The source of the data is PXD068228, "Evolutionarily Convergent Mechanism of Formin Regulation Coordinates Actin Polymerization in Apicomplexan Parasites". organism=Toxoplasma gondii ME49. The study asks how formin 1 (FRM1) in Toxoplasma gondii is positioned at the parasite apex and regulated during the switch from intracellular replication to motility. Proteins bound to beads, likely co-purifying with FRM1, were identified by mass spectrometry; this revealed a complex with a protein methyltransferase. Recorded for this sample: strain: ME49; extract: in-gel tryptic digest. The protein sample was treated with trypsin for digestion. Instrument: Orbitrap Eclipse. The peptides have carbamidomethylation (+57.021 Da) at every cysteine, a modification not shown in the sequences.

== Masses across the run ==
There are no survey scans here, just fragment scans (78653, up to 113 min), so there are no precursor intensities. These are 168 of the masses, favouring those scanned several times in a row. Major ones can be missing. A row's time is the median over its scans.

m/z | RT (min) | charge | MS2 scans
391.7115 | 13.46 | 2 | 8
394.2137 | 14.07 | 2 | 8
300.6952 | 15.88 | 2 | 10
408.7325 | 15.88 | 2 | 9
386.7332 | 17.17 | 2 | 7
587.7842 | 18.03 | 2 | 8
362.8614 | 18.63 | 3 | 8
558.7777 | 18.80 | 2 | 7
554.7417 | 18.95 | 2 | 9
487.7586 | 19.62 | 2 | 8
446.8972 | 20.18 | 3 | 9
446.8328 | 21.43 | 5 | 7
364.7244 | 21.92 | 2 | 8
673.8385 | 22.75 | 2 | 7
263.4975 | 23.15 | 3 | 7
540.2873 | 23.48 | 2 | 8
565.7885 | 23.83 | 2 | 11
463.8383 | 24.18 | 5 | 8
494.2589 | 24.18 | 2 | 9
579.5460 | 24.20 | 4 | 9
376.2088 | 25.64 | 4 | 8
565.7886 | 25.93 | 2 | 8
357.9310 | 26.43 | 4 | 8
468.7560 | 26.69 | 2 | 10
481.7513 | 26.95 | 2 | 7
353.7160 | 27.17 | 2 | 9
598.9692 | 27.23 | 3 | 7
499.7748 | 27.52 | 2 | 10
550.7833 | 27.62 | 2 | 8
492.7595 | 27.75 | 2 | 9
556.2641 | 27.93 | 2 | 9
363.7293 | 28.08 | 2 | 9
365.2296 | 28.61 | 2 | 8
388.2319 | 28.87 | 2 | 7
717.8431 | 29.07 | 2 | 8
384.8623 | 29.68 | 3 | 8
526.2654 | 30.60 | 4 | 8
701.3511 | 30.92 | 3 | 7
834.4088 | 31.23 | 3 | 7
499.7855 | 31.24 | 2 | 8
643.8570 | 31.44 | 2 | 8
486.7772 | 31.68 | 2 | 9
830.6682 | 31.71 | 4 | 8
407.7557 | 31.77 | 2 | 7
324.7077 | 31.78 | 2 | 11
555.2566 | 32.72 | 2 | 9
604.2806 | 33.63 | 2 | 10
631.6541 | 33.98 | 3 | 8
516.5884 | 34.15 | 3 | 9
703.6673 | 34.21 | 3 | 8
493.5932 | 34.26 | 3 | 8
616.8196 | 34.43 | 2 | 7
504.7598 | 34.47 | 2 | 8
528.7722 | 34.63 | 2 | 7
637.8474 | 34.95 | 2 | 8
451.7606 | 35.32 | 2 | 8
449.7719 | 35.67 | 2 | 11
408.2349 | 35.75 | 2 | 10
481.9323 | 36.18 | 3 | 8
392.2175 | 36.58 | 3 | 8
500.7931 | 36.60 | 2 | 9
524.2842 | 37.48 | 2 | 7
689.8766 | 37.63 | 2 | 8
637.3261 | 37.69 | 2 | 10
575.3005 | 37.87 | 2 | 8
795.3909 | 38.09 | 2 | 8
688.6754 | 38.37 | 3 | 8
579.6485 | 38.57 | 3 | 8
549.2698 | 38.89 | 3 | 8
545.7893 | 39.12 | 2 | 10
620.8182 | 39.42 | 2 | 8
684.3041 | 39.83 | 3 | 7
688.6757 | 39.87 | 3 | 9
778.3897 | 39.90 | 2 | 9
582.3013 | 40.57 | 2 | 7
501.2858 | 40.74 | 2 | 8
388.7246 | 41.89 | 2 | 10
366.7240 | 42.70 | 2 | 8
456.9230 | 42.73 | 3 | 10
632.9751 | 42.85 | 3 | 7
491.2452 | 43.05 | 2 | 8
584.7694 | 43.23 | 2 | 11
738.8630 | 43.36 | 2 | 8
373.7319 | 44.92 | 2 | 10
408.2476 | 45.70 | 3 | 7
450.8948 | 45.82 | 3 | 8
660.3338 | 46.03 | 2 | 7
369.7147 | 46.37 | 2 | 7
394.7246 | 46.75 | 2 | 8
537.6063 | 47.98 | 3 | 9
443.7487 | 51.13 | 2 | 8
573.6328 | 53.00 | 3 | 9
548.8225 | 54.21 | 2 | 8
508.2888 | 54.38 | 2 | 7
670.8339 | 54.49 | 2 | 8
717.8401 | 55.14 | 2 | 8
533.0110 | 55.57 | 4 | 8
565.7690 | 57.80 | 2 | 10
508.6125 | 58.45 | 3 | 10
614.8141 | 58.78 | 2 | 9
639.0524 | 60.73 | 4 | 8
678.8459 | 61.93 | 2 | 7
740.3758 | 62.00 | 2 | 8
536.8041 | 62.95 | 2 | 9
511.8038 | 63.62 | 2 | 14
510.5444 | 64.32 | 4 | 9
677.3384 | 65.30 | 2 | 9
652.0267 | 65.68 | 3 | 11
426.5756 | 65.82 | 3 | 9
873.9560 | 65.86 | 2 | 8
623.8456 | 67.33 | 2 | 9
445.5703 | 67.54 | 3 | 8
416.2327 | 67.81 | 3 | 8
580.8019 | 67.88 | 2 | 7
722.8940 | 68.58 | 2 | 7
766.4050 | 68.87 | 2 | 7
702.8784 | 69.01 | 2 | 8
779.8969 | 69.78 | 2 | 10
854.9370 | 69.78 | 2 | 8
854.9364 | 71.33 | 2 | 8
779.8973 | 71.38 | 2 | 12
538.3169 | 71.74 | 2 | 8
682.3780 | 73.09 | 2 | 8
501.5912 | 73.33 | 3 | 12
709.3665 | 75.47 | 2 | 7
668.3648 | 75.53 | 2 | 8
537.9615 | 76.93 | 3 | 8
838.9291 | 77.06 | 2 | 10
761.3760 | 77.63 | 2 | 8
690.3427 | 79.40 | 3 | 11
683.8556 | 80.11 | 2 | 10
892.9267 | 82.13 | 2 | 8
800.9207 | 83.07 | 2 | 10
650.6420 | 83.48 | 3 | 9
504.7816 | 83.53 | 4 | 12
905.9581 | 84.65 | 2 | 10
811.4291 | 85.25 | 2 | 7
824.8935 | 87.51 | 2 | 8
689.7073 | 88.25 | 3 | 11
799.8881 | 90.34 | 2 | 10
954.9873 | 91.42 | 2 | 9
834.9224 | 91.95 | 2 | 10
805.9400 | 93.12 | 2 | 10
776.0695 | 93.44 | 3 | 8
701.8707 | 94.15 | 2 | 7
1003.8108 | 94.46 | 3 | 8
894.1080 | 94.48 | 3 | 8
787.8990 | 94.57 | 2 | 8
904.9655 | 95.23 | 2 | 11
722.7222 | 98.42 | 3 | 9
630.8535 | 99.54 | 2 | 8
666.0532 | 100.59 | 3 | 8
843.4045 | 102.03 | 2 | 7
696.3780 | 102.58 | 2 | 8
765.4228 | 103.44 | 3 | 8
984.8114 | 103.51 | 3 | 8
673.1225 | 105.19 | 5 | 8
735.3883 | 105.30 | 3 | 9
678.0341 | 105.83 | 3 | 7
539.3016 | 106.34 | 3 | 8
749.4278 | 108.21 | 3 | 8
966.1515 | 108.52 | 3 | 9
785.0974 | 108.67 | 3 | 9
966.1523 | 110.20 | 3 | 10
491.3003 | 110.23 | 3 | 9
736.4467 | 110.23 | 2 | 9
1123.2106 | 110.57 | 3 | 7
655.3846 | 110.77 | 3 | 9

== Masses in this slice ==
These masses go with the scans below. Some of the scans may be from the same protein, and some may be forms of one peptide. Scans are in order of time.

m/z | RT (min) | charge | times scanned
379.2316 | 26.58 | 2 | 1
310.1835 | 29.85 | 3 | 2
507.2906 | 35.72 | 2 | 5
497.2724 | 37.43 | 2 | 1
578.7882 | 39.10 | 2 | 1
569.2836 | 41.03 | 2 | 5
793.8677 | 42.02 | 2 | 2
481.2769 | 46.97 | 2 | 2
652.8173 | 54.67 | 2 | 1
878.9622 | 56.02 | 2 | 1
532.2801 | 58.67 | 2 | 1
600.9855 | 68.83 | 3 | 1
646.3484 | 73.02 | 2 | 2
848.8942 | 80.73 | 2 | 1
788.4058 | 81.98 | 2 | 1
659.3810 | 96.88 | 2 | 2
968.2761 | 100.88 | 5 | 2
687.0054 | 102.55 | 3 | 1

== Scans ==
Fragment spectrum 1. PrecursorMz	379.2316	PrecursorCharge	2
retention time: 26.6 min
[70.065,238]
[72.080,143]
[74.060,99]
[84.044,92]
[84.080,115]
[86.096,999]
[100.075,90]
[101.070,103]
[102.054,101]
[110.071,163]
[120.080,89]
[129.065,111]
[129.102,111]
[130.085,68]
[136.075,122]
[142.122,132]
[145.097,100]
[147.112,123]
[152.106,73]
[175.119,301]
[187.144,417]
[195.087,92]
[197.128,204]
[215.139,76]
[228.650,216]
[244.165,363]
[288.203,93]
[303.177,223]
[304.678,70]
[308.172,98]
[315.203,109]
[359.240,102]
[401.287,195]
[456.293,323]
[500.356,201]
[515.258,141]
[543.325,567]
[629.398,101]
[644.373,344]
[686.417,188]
Likeliest peptide: LTSPLAR [0.99]
Peak labels:
  86.096 immonium L/I
  543.325 y5+
  187.144 a2+
  644.373 y6+
  456.293 y4+
  175.119 y1+
  70.065 immonium P
  228.650 y4++
  197.128 b2-H2O+
  359.240 y3+
  74.060 immonium T
  215.139 b2+

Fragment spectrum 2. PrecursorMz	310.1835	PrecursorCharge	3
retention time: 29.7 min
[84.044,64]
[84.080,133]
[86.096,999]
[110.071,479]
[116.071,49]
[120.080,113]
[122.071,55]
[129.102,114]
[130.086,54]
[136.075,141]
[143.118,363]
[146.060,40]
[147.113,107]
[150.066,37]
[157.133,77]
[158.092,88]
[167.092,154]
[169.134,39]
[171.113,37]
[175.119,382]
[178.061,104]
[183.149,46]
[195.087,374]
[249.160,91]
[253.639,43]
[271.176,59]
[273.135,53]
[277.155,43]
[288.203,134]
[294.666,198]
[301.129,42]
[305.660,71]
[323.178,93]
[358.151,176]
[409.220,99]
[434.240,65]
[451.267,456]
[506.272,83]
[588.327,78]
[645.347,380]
Likeliest peptide: LAVGHYLR [0.99]
Peak labels:
  86.096 immonium L/I
  110.071 immonium H
  451.267 y3+
  175.119 y1+
  645.347 y5+
  195.087 int GH
  143.118 int AV-CO
  294.666 y4++
  358.151 int GHY
  167.092 int GH-CO
  136.075 immonium Y
  288.203 y2+
  323.178 y5++
  249.160 int YL-CO
  158.092 y1-NH3+
  588.327 y4+
  157.133 a2+
  434.240 y3-NH3+
  271.176 y2-NH3+
  273.135 int HY-CO
  277.155 int YL
  301.129 int HY
  171.113 int AV

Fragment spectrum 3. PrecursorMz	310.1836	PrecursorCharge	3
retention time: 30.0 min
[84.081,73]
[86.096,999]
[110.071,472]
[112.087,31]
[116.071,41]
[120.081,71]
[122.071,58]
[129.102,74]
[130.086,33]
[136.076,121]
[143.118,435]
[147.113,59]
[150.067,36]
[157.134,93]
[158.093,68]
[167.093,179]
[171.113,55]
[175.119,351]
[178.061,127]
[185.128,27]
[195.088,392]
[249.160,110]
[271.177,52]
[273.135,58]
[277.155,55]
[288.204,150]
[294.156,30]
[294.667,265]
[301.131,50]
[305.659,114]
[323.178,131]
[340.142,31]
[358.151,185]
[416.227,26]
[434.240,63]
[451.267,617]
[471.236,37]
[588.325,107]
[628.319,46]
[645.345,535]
Same precursor as scan 2 and at about the same time. Shared peaks include that scan's y1+, y2+, y3+, y4+, y4++, y5+ and y5++.
Likeliest peptide: LAVGHYLR [0.99]
Peak labels:
  86.096 immonium L/I
  451.267 y3+
  645.345 y5+
  110.071 immonium H
  143.118 int AV-CO
  195.088 int GH
  175.119 y1+
  294.667 y4++
  358.151 int GHY
  167.093 int GH-CO
  288.204 y2+
  323.178 y5++
  136.076 immonium Y
  249.160 int YL-CO
  588.325 y4+
  157.134 a2+
  158.093 y1-NH3+
  434.240 y3-NH3+
  273.135 int HY-CO
  171.113 int AV
  277.155 int YL
  271.177 y2-NH3+
  301.131 int HY
  628.319 y5-NH3+
  471.236 int GHYL
  112.087 immonium R-NH3
  294.156 int VGH
  185.128 b2+

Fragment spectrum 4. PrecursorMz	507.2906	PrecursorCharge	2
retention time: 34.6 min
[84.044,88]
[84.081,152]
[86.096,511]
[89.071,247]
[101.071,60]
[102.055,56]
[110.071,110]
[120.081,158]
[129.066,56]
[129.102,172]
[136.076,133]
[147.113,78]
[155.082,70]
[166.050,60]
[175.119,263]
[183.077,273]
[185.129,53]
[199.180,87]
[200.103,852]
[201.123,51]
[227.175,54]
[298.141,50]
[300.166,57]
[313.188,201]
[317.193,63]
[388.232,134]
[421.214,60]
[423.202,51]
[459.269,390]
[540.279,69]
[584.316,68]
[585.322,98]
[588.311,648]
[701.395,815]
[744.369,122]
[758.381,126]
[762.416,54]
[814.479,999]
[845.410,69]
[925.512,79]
Likeliest peptide: AQLLEAAAAR [0.99]
Peak labels:
  814.479 y8+
  200.103 b2+
  701.395 y7+
  588.311 y6+
  86.096 immonium L/I
  459.269 y5+
  183.077 b2-NH3+
  175.119 y1+
  313.188 b3+
  388.232 y4+
  84.044 immonium E-H2O
  199.180 int LL-CO
  925.512 y9-NH3+
  317.193 y3+
  101.071 immonium Q
  300.166 y3-NH3+
  102.055 immonium E
  227.175 int LL

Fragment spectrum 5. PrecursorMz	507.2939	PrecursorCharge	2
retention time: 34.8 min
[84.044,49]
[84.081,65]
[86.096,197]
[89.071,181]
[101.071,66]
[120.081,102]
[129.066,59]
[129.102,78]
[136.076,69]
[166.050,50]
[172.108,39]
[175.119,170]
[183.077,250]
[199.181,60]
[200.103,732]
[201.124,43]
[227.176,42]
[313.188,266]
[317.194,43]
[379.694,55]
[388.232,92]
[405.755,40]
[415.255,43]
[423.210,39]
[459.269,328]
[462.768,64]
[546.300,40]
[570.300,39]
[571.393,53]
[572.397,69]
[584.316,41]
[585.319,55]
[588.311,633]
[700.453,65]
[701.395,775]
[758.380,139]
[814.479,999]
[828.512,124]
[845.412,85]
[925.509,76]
The same precursor as scan 4 and at about the same time. Shared peaks include scan 4's b3+, y1+, y3+, y4+, y5+, y6+, y7+ and y8+.
Likeliest peptide: AQLLEAAAAR [0.90]
Peak labels:
  814.479 y8+
  701.395 y7+
  200.103 b2+
  588.311 y6+
  459.269 y5+
  313.188 b3+
  183.077 b2-NH3+
  86.096 immonium L/I
  175.119 y1+
  388.232 y4+
  925.509 y9-NH3+
  101.071 immonium Q
  462.768 y9-H2O++
  199.181 int LL-CO
  84.044 immonium E-H2O
  317.194 y3+
  227.176 int LL
  570.300 y6-H2O+
  172.108 a2+

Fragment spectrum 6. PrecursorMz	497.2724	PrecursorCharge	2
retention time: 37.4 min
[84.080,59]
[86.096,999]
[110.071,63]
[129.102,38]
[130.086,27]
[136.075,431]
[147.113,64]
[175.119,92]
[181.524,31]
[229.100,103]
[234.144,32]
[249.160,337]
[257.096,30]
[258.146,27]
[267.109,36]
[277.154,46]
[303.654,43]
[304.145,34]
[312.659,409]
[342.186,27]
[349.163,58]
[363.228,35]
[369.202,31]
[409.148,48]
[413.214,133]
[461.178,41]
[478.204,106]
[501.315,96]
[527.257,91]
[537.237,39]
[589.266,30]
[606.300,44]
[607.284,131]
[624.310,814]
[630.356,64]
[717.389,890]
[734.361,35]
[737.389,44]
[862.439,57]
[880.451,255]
Likeliest peptide: LYSENLVR [0.99]
Peak labels:
  86.096 immonium L/I
  717.389 y6+
  136.075 immonium Y
  249.160 a2+
  880.451 y7+
  501.315 y4+
  175.119 y1+
  630.356 y5+
  862.439 y7-H2O+
  277.154 b2+
  589.266 b5-H2O+

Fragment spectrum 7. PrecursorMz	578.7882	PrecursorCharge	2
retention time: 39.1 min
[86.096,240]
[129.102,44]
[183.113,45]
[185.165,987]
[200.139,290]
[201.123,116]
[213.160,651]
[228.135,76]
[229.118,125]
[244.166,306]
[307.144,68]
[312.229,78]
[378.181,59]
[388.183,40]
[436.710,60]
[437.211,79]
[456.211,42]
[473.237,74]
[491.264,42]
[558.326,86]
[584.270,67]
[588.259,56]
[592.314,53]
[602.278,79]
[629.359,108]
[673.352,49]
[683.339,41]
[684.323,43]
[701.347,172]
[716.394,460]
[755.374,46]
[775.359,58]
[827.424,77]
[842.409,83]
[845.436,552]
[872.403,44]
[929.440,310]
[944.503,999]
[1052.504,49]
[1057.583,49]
Likeliest peptide: NLSSYTLACK [0.99]
Peak labels:
  929.440 y8+
  200.139 a2+
  86.096 immonium L/I
  842.409 y7+
  228.135 b2+
  307.144 y2+
  378.181 y3+
  592.314 y5+
  755.374 y6+
  129.102 y1-H2O+
  491.264 y4+

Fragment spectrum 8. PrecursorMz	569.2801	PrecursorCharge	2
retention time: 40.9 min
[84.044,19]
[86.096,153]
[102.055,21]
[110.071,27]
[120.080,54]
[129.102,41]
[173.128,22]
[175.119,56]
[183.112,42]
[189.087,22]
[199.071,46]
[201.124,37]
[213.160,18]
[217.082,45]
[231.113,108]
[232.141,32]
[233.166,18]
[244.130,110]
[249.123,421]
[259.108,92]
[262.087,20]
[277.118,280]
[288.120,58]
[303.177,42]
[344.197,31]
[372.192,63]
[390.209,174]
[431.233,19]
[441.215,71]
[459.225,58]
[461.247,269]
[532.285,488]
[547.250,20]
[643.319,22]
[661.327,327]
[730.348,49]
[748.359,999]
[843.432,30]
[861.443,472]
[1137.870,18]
Likeliest peptide: EFLSEAASAGR [0.99]
Peak labels:
  748.359 b7+
  532.285 y6+
  861.443 y9+
  249.123 a2+
  661.327 y7+
  277.118 b2+
  461.247 y5+
  86.096 immonium L/I
  259.108 b2-H2O+
  372.192 b3-H2O+
  288.120 int SEA
  459.225 b4-H2O+
  175.119 y1+
  120.080 immonium F
  730.348 b7-H2O+
  199.071 int SE-H2O
  217.082 int SE
  303.177 y3+
  183.112 int LS-H2O
  201.124 int LS
  232.141 y2+
  843.432 y9-H2O+
  189.087 int SE-CO
  643.319 y7-H2O+
  173.128 int LS-CO
  102.055 a1+
  84.044 immonium E-H2O

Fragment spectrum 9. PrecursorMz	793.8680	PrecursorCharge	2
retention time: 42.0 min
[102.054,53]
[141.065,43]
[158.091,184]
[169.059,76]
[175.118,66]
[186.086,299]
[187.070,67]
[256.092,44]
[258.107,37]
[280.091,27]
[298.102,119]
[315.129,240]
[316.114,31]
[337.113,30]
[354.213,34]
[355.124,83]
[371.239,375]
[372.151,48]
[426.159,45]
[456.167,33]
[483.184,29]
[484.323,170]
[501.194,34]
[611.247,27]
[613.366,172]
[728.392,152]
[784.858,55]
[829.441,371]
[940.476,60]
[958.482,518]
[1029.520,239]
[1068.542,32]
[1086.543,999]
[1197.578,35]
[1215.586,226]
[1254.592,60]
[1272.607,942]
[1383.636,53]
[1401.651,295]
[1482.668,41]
Likeliest peptide: NAEGEGAETDELPVR [0.99]
Peak labels:
  1086.543 y10+
  1272.607 y12+
  958.482 y8+
  371.239 y3+
  829.441 y7+
  186.086 b2+
  1401.651 y13+
  315.129 b3+
  1029.520 y9+
  1215.586 y11+
  158.091 a2+
  613.366 y5+
  484.323 y4+
  728.392 y6+
  298.102 b3-NH3+
  355.124 b4-NH3+
  169.059 b2-NH3+
  187.070 int EG
  175.118 y1+
  1254.592 y12-H2O+
  940.476 y8-H2O+
  784.858 prec-H2O++
  1383.636 y13-H2O+
  102.054 immonium E
  372.151 b4+
  258.107 int AEG
  1197.578 y11-H2O+
  354.213 y3-NH3+
  501.194 b5+
  1068.542 y10-H2O+
  316.114 int EGE
  483.184 b5-H2O+
  611.247 b7-H2O+

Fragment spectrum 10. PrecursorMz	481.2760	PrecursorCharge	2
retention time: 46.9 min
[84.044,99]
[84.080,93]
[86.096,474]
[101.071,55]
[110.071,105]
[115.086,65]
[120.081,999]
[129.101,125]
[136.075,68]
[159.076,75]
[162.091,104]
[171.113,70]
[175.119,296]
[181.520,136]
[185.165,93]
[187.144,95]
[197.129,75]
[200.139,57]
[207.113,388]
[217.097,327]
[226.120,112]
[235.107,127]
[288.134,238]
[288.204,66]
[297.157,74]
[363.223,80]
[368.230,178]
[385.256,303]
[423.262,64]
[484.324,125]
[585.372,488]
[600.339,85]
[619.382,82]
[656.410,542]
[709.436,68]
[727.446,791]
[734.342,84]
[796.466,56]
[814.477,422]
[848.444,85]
Likeliest peptide: FSAATVPLR [0.99]
Peak labels:
  120.081 immonium F
  727.446 y7+
  656.410 y6+
  585.372 y5+
  86.096 immonium L/I
  814.477 y8+
  207.113 a2+
  217.097 b2-H2O+
  385.256 y3+
  175.119 y1+
  288.134 b3-H2O+
  368.230 y3-NH3+
  235.107 b2+
  484.324 y4+
  159.076 int SA
  197.129 int VP
  709.436 y7-H2O+
  288.204 y2+
  796.466 y8-H2O+

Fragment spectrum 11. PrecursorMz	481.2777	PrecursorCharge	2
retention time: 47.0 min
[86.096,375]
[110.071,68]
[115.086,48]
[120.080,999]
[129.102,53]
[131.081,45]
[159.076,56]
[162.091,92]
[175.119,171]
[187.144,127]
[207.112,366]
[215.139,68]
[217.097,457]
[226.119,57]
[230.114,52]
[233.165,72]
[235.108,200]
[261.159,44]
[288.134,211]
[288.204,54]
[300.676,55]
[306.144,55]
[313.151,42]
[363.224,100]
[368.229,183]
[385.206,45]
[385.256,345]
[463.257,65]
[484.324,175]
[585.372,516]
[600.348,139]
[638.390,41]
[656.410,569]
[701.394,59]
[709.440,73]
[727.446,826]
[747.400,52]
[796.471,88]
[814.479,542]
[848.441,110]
The same precursor as scan 10 and at about the same time. Shared peaks include that scan's y1+, y2+, y3+, y4+, y5+, y6+, y7+ and y8+.
Likeliest peptide: FSAATVPLR [0.99]
Peak labels:
  120.080 immonium F
  727.446 y7+
  656.410 y6+
  814.479 y8+
  585.372 y5+
  217.097 b2-H2O+
  86.096 immonium L/I
  207.112 a2+
  385.256 y3+
  288.134 b3-H2O+
  235.108 b2+
  368.229 y3-NH3+
  484.324 y4+
  175.119 y1+
  796.471 y8-H2O+
  709.440 y7-H2O+
  159.076 int SA
  306.144 b3+
  288.204 y2+
  230.114 int SAA
  131.081 int SA-CO

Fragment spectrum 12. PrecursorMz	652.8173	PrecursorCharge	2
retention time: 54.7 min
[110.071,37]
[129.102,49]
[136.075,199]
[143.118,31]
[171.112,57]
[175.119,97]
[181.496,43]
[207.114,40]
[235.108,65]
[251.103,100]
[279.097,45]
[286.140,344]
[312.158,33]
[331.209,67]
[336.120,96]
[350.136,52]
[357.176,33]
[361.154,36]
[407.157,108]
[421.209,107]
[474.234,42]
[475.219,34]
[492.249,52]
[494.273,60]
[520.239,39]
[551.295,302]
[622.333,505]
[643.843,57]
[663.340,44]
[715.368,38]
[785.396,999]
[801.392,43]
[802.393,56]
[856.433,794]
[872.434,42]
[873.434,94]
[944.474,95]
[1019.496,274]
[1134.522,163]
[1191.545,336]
Likeliest peptide: LGDYAYAGYGVR [0.99]
Peak labels:
  785.396 y7+
  856.433 y8+
  622.333 y6+
  286.140 b3+
  1191.545 y11+
  551.295 y5+
  1019.496 y9+
  136.075 immonium Y
  1134.522 y10+
  407.157 int GDYA
  251.103 int DY-CO
  175.119 y1+
  336.120 int GDY
  331.209 y3+
  235.108 int YA
  494.273 y4+
  171.112 b2+
  350.136 int DYA
  492.249 a5+
  279.097 int DY
  207.114 int YA-CO
  520.239 b5+
  143.118 a2+

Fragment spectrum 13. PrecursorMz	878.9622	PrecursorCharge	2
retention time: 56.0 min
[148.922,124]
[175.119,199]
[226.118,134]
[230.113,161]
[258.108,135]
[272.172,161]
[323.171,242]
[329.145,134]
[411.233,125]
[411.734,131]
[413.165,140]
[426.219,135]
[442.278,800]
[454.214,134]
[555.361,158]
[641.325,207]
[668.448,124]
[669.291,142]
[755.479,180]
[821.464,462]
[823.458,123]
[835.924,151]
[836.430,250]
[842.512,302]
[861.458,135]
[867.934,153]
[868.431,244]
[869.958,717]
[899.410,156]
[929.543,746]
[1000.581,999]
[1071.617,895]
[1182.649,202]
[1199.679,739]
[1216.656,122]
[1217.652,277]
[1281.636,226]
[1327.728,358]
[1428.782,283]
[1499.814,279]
Likeliest peptide: QEATQQAASSSILPAVR [0.99]
Peak labels:
  1000.581 y10+
  1071.617 y11+
  442.278 y4+
  929.543 y9+
  1199.679 y12+
  869.958 prec-H2O++
  1327.728 y13+
  842.512 y8+
  1428.782 y14+
  1499.814 y15+
  1182.649 y12-NH3+
  175.119 y1+
  755.479 y7+
  230.113 a2+
  555.361 y5+
  669.291 b6-NH3+
  413.165 b4-NH3+
  258.108 b2+
  329.145 b3+
  668.448 y6+

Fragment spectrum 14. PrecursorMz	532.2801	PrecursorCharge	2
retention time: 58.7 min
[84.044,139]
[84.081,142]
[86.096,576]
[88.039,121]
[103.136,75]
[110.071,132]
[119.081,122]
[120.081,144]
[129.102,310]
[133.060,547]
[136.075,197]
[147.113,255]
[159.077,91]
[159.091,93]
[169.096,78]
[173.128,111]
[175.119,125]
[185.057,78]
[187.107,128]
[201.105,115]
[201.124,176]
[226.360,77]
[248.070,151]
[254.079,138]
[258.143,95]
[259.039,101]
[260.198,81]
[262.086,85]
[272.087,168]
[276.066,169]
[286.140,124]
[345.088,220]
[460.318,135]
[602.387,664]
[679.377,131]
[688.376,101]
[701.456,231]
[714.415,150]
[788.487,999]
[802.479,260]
Likeliest peptide: DCSVAASLLK [0.90]
Peak labels:
  788.487 y8+
  602.387 y6+
  86.096 immonium L/I
  129.102 y1-H2O+
  147.113 y1+
  701.456 y7+
  345.088 b3-H2O+
  201.124 int SL
  276.066 b2+
  248.070 a2+
  84.081 immonium K-NH3
  460.318 y4+
  187.107 int SV
  88.039 a1+
  173.128 int SL-CO
  258.143 int SVA
  159.077 int AS
  260.198 y2+
  169.096 int SV-H2O

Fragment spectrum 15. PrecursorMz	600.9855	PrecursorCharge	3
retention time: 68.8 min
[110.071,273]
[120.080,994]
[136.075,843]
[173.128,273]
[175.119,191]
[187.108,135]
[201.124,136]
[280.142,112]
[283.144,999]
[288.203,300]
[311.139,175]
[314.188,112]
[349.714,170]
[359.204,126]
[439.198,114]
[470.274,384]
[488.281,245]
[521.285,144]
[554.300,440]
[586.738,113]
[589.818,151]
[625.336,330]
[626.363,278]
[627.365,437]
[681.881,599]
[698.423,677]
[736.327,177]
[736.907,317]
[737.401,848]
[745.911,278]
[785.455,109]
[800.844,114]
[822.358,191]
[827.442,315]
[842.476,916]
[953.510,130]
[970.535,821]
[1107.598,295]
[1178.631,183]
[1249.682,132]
Likeliest peptide: FYQLAAHQGSPLAELR [0.99]
Peak labels:
  283.144 a2+
  120.080 immonium F
  842.476 y8+
  737.401 y14-NH3++
  136.075 immonium Y
  970.535 y9+
  698.423 y6+
  681.881 y13++
  554.300 y10++
  470.274 y4-H2O+
  625.336 y12++
  736.907 y14-H2O++
  827.442 y15++
  288.203 y2+
  1107.598 y10+
  745.911 y14++
  110.071 immonium H
  488.281 y4+
  175.119 y1+
  1178.631 y11+
  311.139 b2+
  349.714 y6++
  589.818 y11++
  953.510 y9-NH3+
  439.198 b3+
  280.142 int AAH
  785.455 y7+

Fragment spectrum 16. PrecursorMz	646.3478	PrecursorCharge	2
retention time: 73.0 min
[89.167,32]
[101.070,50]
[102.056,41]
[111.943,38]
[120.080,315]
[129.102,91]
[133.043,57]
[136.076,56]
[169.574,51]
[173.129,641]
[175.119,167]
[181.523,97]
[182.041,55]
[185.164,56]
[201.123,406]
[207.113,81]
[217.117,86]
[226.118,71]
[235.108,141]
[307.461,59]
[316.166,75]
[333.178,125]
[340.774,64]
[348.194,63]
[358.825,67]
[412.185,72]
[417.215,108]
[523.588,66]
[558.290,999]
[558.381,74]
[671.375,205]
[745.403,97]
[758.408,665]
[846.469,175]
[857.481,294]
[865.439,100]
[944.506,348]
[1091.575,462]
Likeliest peptide: SIFSVSLPQGEK [0.99]
Peak labels:
  558.290 y5+
  758.408 y7+
  173.129 a2+
  1091.575 y10+
  201.123 b2+
  944.506 y9+
  120.080 immonium F
  857.481 y8+
  671.375 y6+
  235.108 int FS
  333.178 y3+
  417.215 b4-H2O+
  129.102 y1-H2O+
  207.113 int FS-CO
  412.185 int PQGE
  226.118 int PQ
  348.194 b3+
  101.070 immonium Q
  102.056 immonium E

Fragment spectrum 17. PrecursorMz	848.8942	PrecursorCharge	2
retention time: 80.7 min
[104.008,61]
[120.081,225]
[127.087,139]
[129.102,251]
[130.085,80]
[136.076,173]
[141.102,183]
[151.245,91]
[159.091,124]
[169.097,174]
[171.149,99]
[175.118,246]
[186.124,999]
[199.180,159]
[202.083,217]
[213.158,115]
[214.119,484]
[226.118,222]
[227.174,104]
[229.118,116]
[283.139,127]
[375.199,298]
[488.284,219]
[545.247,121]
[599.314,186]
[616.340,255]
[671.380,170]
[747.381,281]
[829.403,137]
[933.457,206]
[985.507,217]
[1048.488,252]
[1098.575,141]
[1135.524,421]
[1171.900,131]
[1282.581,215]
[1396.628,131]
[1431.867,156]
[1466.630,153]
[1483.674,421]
Likeliest peptide: NVSNFSDWMQLNNK [0.99]
Peak labels:
  186.124 a2+
  214.119 b2+
  1135.524 y9+
  1483.674 y12+
  375.199 y3+
  747.381 y6+
  616.340 y5+
  1048.488 y8+
  129.102 y1-H2O+
  120.081 immonium F
  488.284 y4+
  202.083 int SN
  1282.581 y10+
  933.457 y7+
  599.314 y5-NH3+
  1466.630 y12-NH3+
  1396.628 y11+
  283.139 b3-H2O+
  159.091 immonium W
  130.085 y1-NH3+

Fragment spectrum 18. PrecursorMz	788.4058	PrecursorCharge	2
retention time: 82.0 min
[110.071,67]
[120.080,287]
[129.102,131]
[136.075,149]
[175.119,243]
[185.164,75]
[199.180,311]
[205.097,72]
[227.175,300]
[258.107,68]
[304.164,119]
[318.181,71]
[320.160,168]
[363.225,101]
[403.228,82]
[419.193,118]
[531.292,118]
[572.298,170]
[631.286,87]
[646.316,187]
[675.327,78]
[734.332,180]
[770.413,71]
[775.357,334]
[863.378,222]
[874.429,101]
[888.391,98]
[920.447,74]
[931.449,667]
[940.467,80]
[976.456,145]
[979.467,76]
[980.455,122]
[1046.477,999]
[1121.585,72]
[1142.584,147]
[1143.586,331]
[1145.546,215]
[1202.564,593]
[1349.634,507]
Likeliest peptide: LLFGVDGVEQDVER [0.99]
Peak labels:
  1046.477 y9+
  931.449 y8+
  1202.564 y11+
  1349.634 y12+
  775.357 y6+
  199.180 a2+
  227.175 b2+
  120.080 immonium F
  175.119 y1+
  1145.546 y10+
  646.316 y5+
  304.164 y2+
  419.193 int FGVD
  874.429 y7+
  403.228 y3+
  675.327 y12++
  205.097 int FG
  318.181 int LFG
  258.107 int EQ

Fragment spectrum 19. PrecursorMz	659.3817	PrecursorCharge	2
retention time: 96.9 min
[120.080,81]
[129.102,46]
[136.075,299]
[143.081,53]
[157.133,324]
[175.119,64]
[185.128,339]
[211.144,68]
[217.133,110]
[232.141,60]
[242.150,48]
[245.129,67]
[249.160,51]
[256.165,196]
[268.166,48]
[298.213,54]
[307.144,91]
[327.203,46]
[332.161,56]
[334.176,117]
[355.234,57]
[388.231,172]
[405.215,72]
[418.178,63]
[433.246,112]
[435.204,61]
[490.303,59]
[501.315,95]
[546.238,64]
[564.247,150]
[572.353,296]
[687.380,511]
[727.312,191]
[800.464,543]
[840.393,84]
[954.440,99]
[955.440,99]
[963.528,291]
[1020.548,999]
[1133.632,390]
Likeliest peptide: ALLGYLDALGVGR [0.99]
Peak labels:
  1020.548 y10+
  800.464 y8+
  687.380 y7+
  1133.632 y11+
  185.128 b2+
  157.133 a2+
  136.075 immonium Y
  572.353 y6+
  963.528 y9+
  388.231 y4+
  334.176 int LGY
  501.315 y5+
  175.119 y1+
  232.141 y2+
  355.234 b4+
  298.213 b3+
  242.150 int ALG
Another precursor seems to contribute: AALAPFSSYLNLYEQCK, charge 3, m/z 658.99; its peaks: b2+ 143.081, b3+ 256.165, y2+ 307.144, b4+ 327.203, y3+ 435.204, y4+ 564.247, y5+ 727.312, y6+ 840.393, y7+ 954.440

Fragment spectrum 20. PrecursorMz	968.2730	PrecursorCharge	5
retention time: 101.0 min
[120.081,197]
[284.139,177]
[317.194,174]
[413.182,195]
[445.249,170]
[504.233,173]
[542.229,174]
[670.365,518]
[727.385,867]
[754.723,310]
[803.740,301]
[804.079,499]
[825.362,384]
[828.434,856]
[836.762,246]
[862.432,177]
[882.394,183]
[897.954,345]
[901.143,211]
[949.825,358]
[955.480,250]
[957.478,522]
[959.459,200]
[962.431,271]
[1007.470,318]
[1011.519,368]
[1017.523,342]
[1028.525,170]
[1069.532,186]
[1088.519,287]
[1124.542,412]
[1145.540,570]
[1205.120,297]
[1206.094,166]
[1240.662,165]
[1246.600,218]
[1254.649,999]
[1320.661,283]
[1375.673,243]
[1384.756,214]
Likeliest peptide: no confident match

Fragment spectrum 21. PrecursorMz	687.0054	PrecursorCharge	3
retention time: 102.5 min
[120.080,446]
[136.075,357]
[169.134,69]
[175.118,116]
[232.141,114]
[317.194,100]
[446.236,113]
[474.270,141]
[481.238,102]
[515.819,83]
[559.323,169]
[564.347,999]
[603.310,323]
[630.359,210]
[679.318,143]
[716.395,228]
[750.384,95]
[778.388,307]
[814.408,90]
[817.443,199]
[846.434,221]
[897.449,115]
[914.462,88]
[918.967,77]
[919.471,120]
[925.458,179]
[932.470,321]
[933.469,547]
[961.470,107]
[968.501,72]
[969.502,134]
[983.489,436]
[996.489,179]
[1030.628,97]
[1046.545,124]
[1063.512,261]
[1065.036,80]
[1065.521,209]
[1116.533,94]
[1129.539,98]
Likeliest peptide: YRDPFVFAMDTLELEGR [0.99]
Peak labels:
  120.080 immonium F
  136.075 immonium Y
  603.310 y5+
  932.470 y8+
  778.388 b6+
  1063.512 y9+
  716.395 y6+
  817.443 y7+
  925.458 b7+
  996.489 b8+
  679.318 b5+
  474.270 y4+
  175.118 y1+
  232.141 y2+
  1116.533 y10-H2O+
  914.462 y8-H2O+
  968.501 a8+
Another precursor seems to contribute: KRADVDEFPGVAHLVSDEYEQISSEALEAAR, charge 5, m/z 687.14; its peaks: y3+ 317.194, y4+ 446.236, y5+ 559.323, y6+ 630.359, b7+ 814.408, y8+ 846.434, y9+ 933.469, b8+ 961.470, y10+ 1046.545

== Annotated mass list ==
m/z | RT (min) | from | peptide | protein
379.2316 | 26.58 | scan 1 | LTSPLAR | Sel1 repeat-containing protein (S8F782)
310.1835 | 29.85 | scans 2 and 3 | LAVGHYLR | Sel1 repeat-containing protein (S8F782)
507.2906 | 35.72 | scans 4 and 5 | AQLLEAAAAR | Sel1 repeat-containing protein (S8F782)
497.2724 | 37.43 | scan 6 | LYSENLVR | Sel1 repeat-containing protein (S8F782)
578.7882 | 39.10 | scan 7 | NLSSYTLACK | FUN14 family protein (A0A125YM24)
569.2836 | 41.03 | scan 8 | EFLSEAASAGR | Sel1 repeat-containing protein (S8F782)
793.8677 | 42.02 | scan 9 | NAEGEGAETDELPVR | Sel1 repeat-containing protein (S8F782)
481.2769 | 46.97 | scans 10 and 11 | FSAATVPLR | Sel1 repeat-containing protein (S8F782)
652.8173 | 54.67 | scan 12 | LGDYAYAGYGVR | Sel1 repeat-containing protein (S8F782)
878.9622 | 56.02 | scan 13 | QEATQQAASSSILPAVR | Sel1 repeat-containing protein (S8F782)
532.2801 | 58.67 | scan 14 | DCSVAASLLK | Sel1 repeat-containing protein (S8F782)
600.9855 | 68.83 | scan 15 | FYQLAAHQGSPLAELR | Sel1 repeat-containing protein (S8F782)
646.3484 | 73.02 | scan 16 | SIFSVSLPQGEK | Sel1 repeat-containing protein (S8F782)
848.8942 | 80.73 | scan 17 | NVSNFSDWMQLNNK | FUN14 family protein (A0A125YM24)
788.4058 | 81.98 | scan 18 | LLFGVDGVEQDVER | Sel1 repeat-containing protein (S8F782)
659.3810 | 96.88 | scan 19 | ALLGYLDALGVGR | Sel1 repeat-containing protein (S8F782)
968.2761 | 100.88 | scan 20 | unknown | -
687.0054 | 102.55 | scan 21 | YRDPFVFAMDTLELEGR | Sel1 repeat-containing protein (S8F782)

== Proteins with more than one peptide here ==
- Scans 1, 2, 3, 4, 5, 6, 8, 9, 10, 11, 12, 13, 14, 15, 16, 18, 19 and 21: 15 peptides of Sel1 repeat-containing protein (TGME49_254490, S8F782). These scans cover residues 421-437, 532-548, 571-578, 627-638, 680-694, 731-739, 820-826, 855-868, 871-881, 886-898, 1011-1020, 1094-1121, 1161-1168 and 1489-1498 of its 1519 residues.
- Scans 7 and 17: 2 peptides of FUN14 family protein (TGME49_311680, A0A125YM24). These scans cover residues 47-70 of its 184 residues.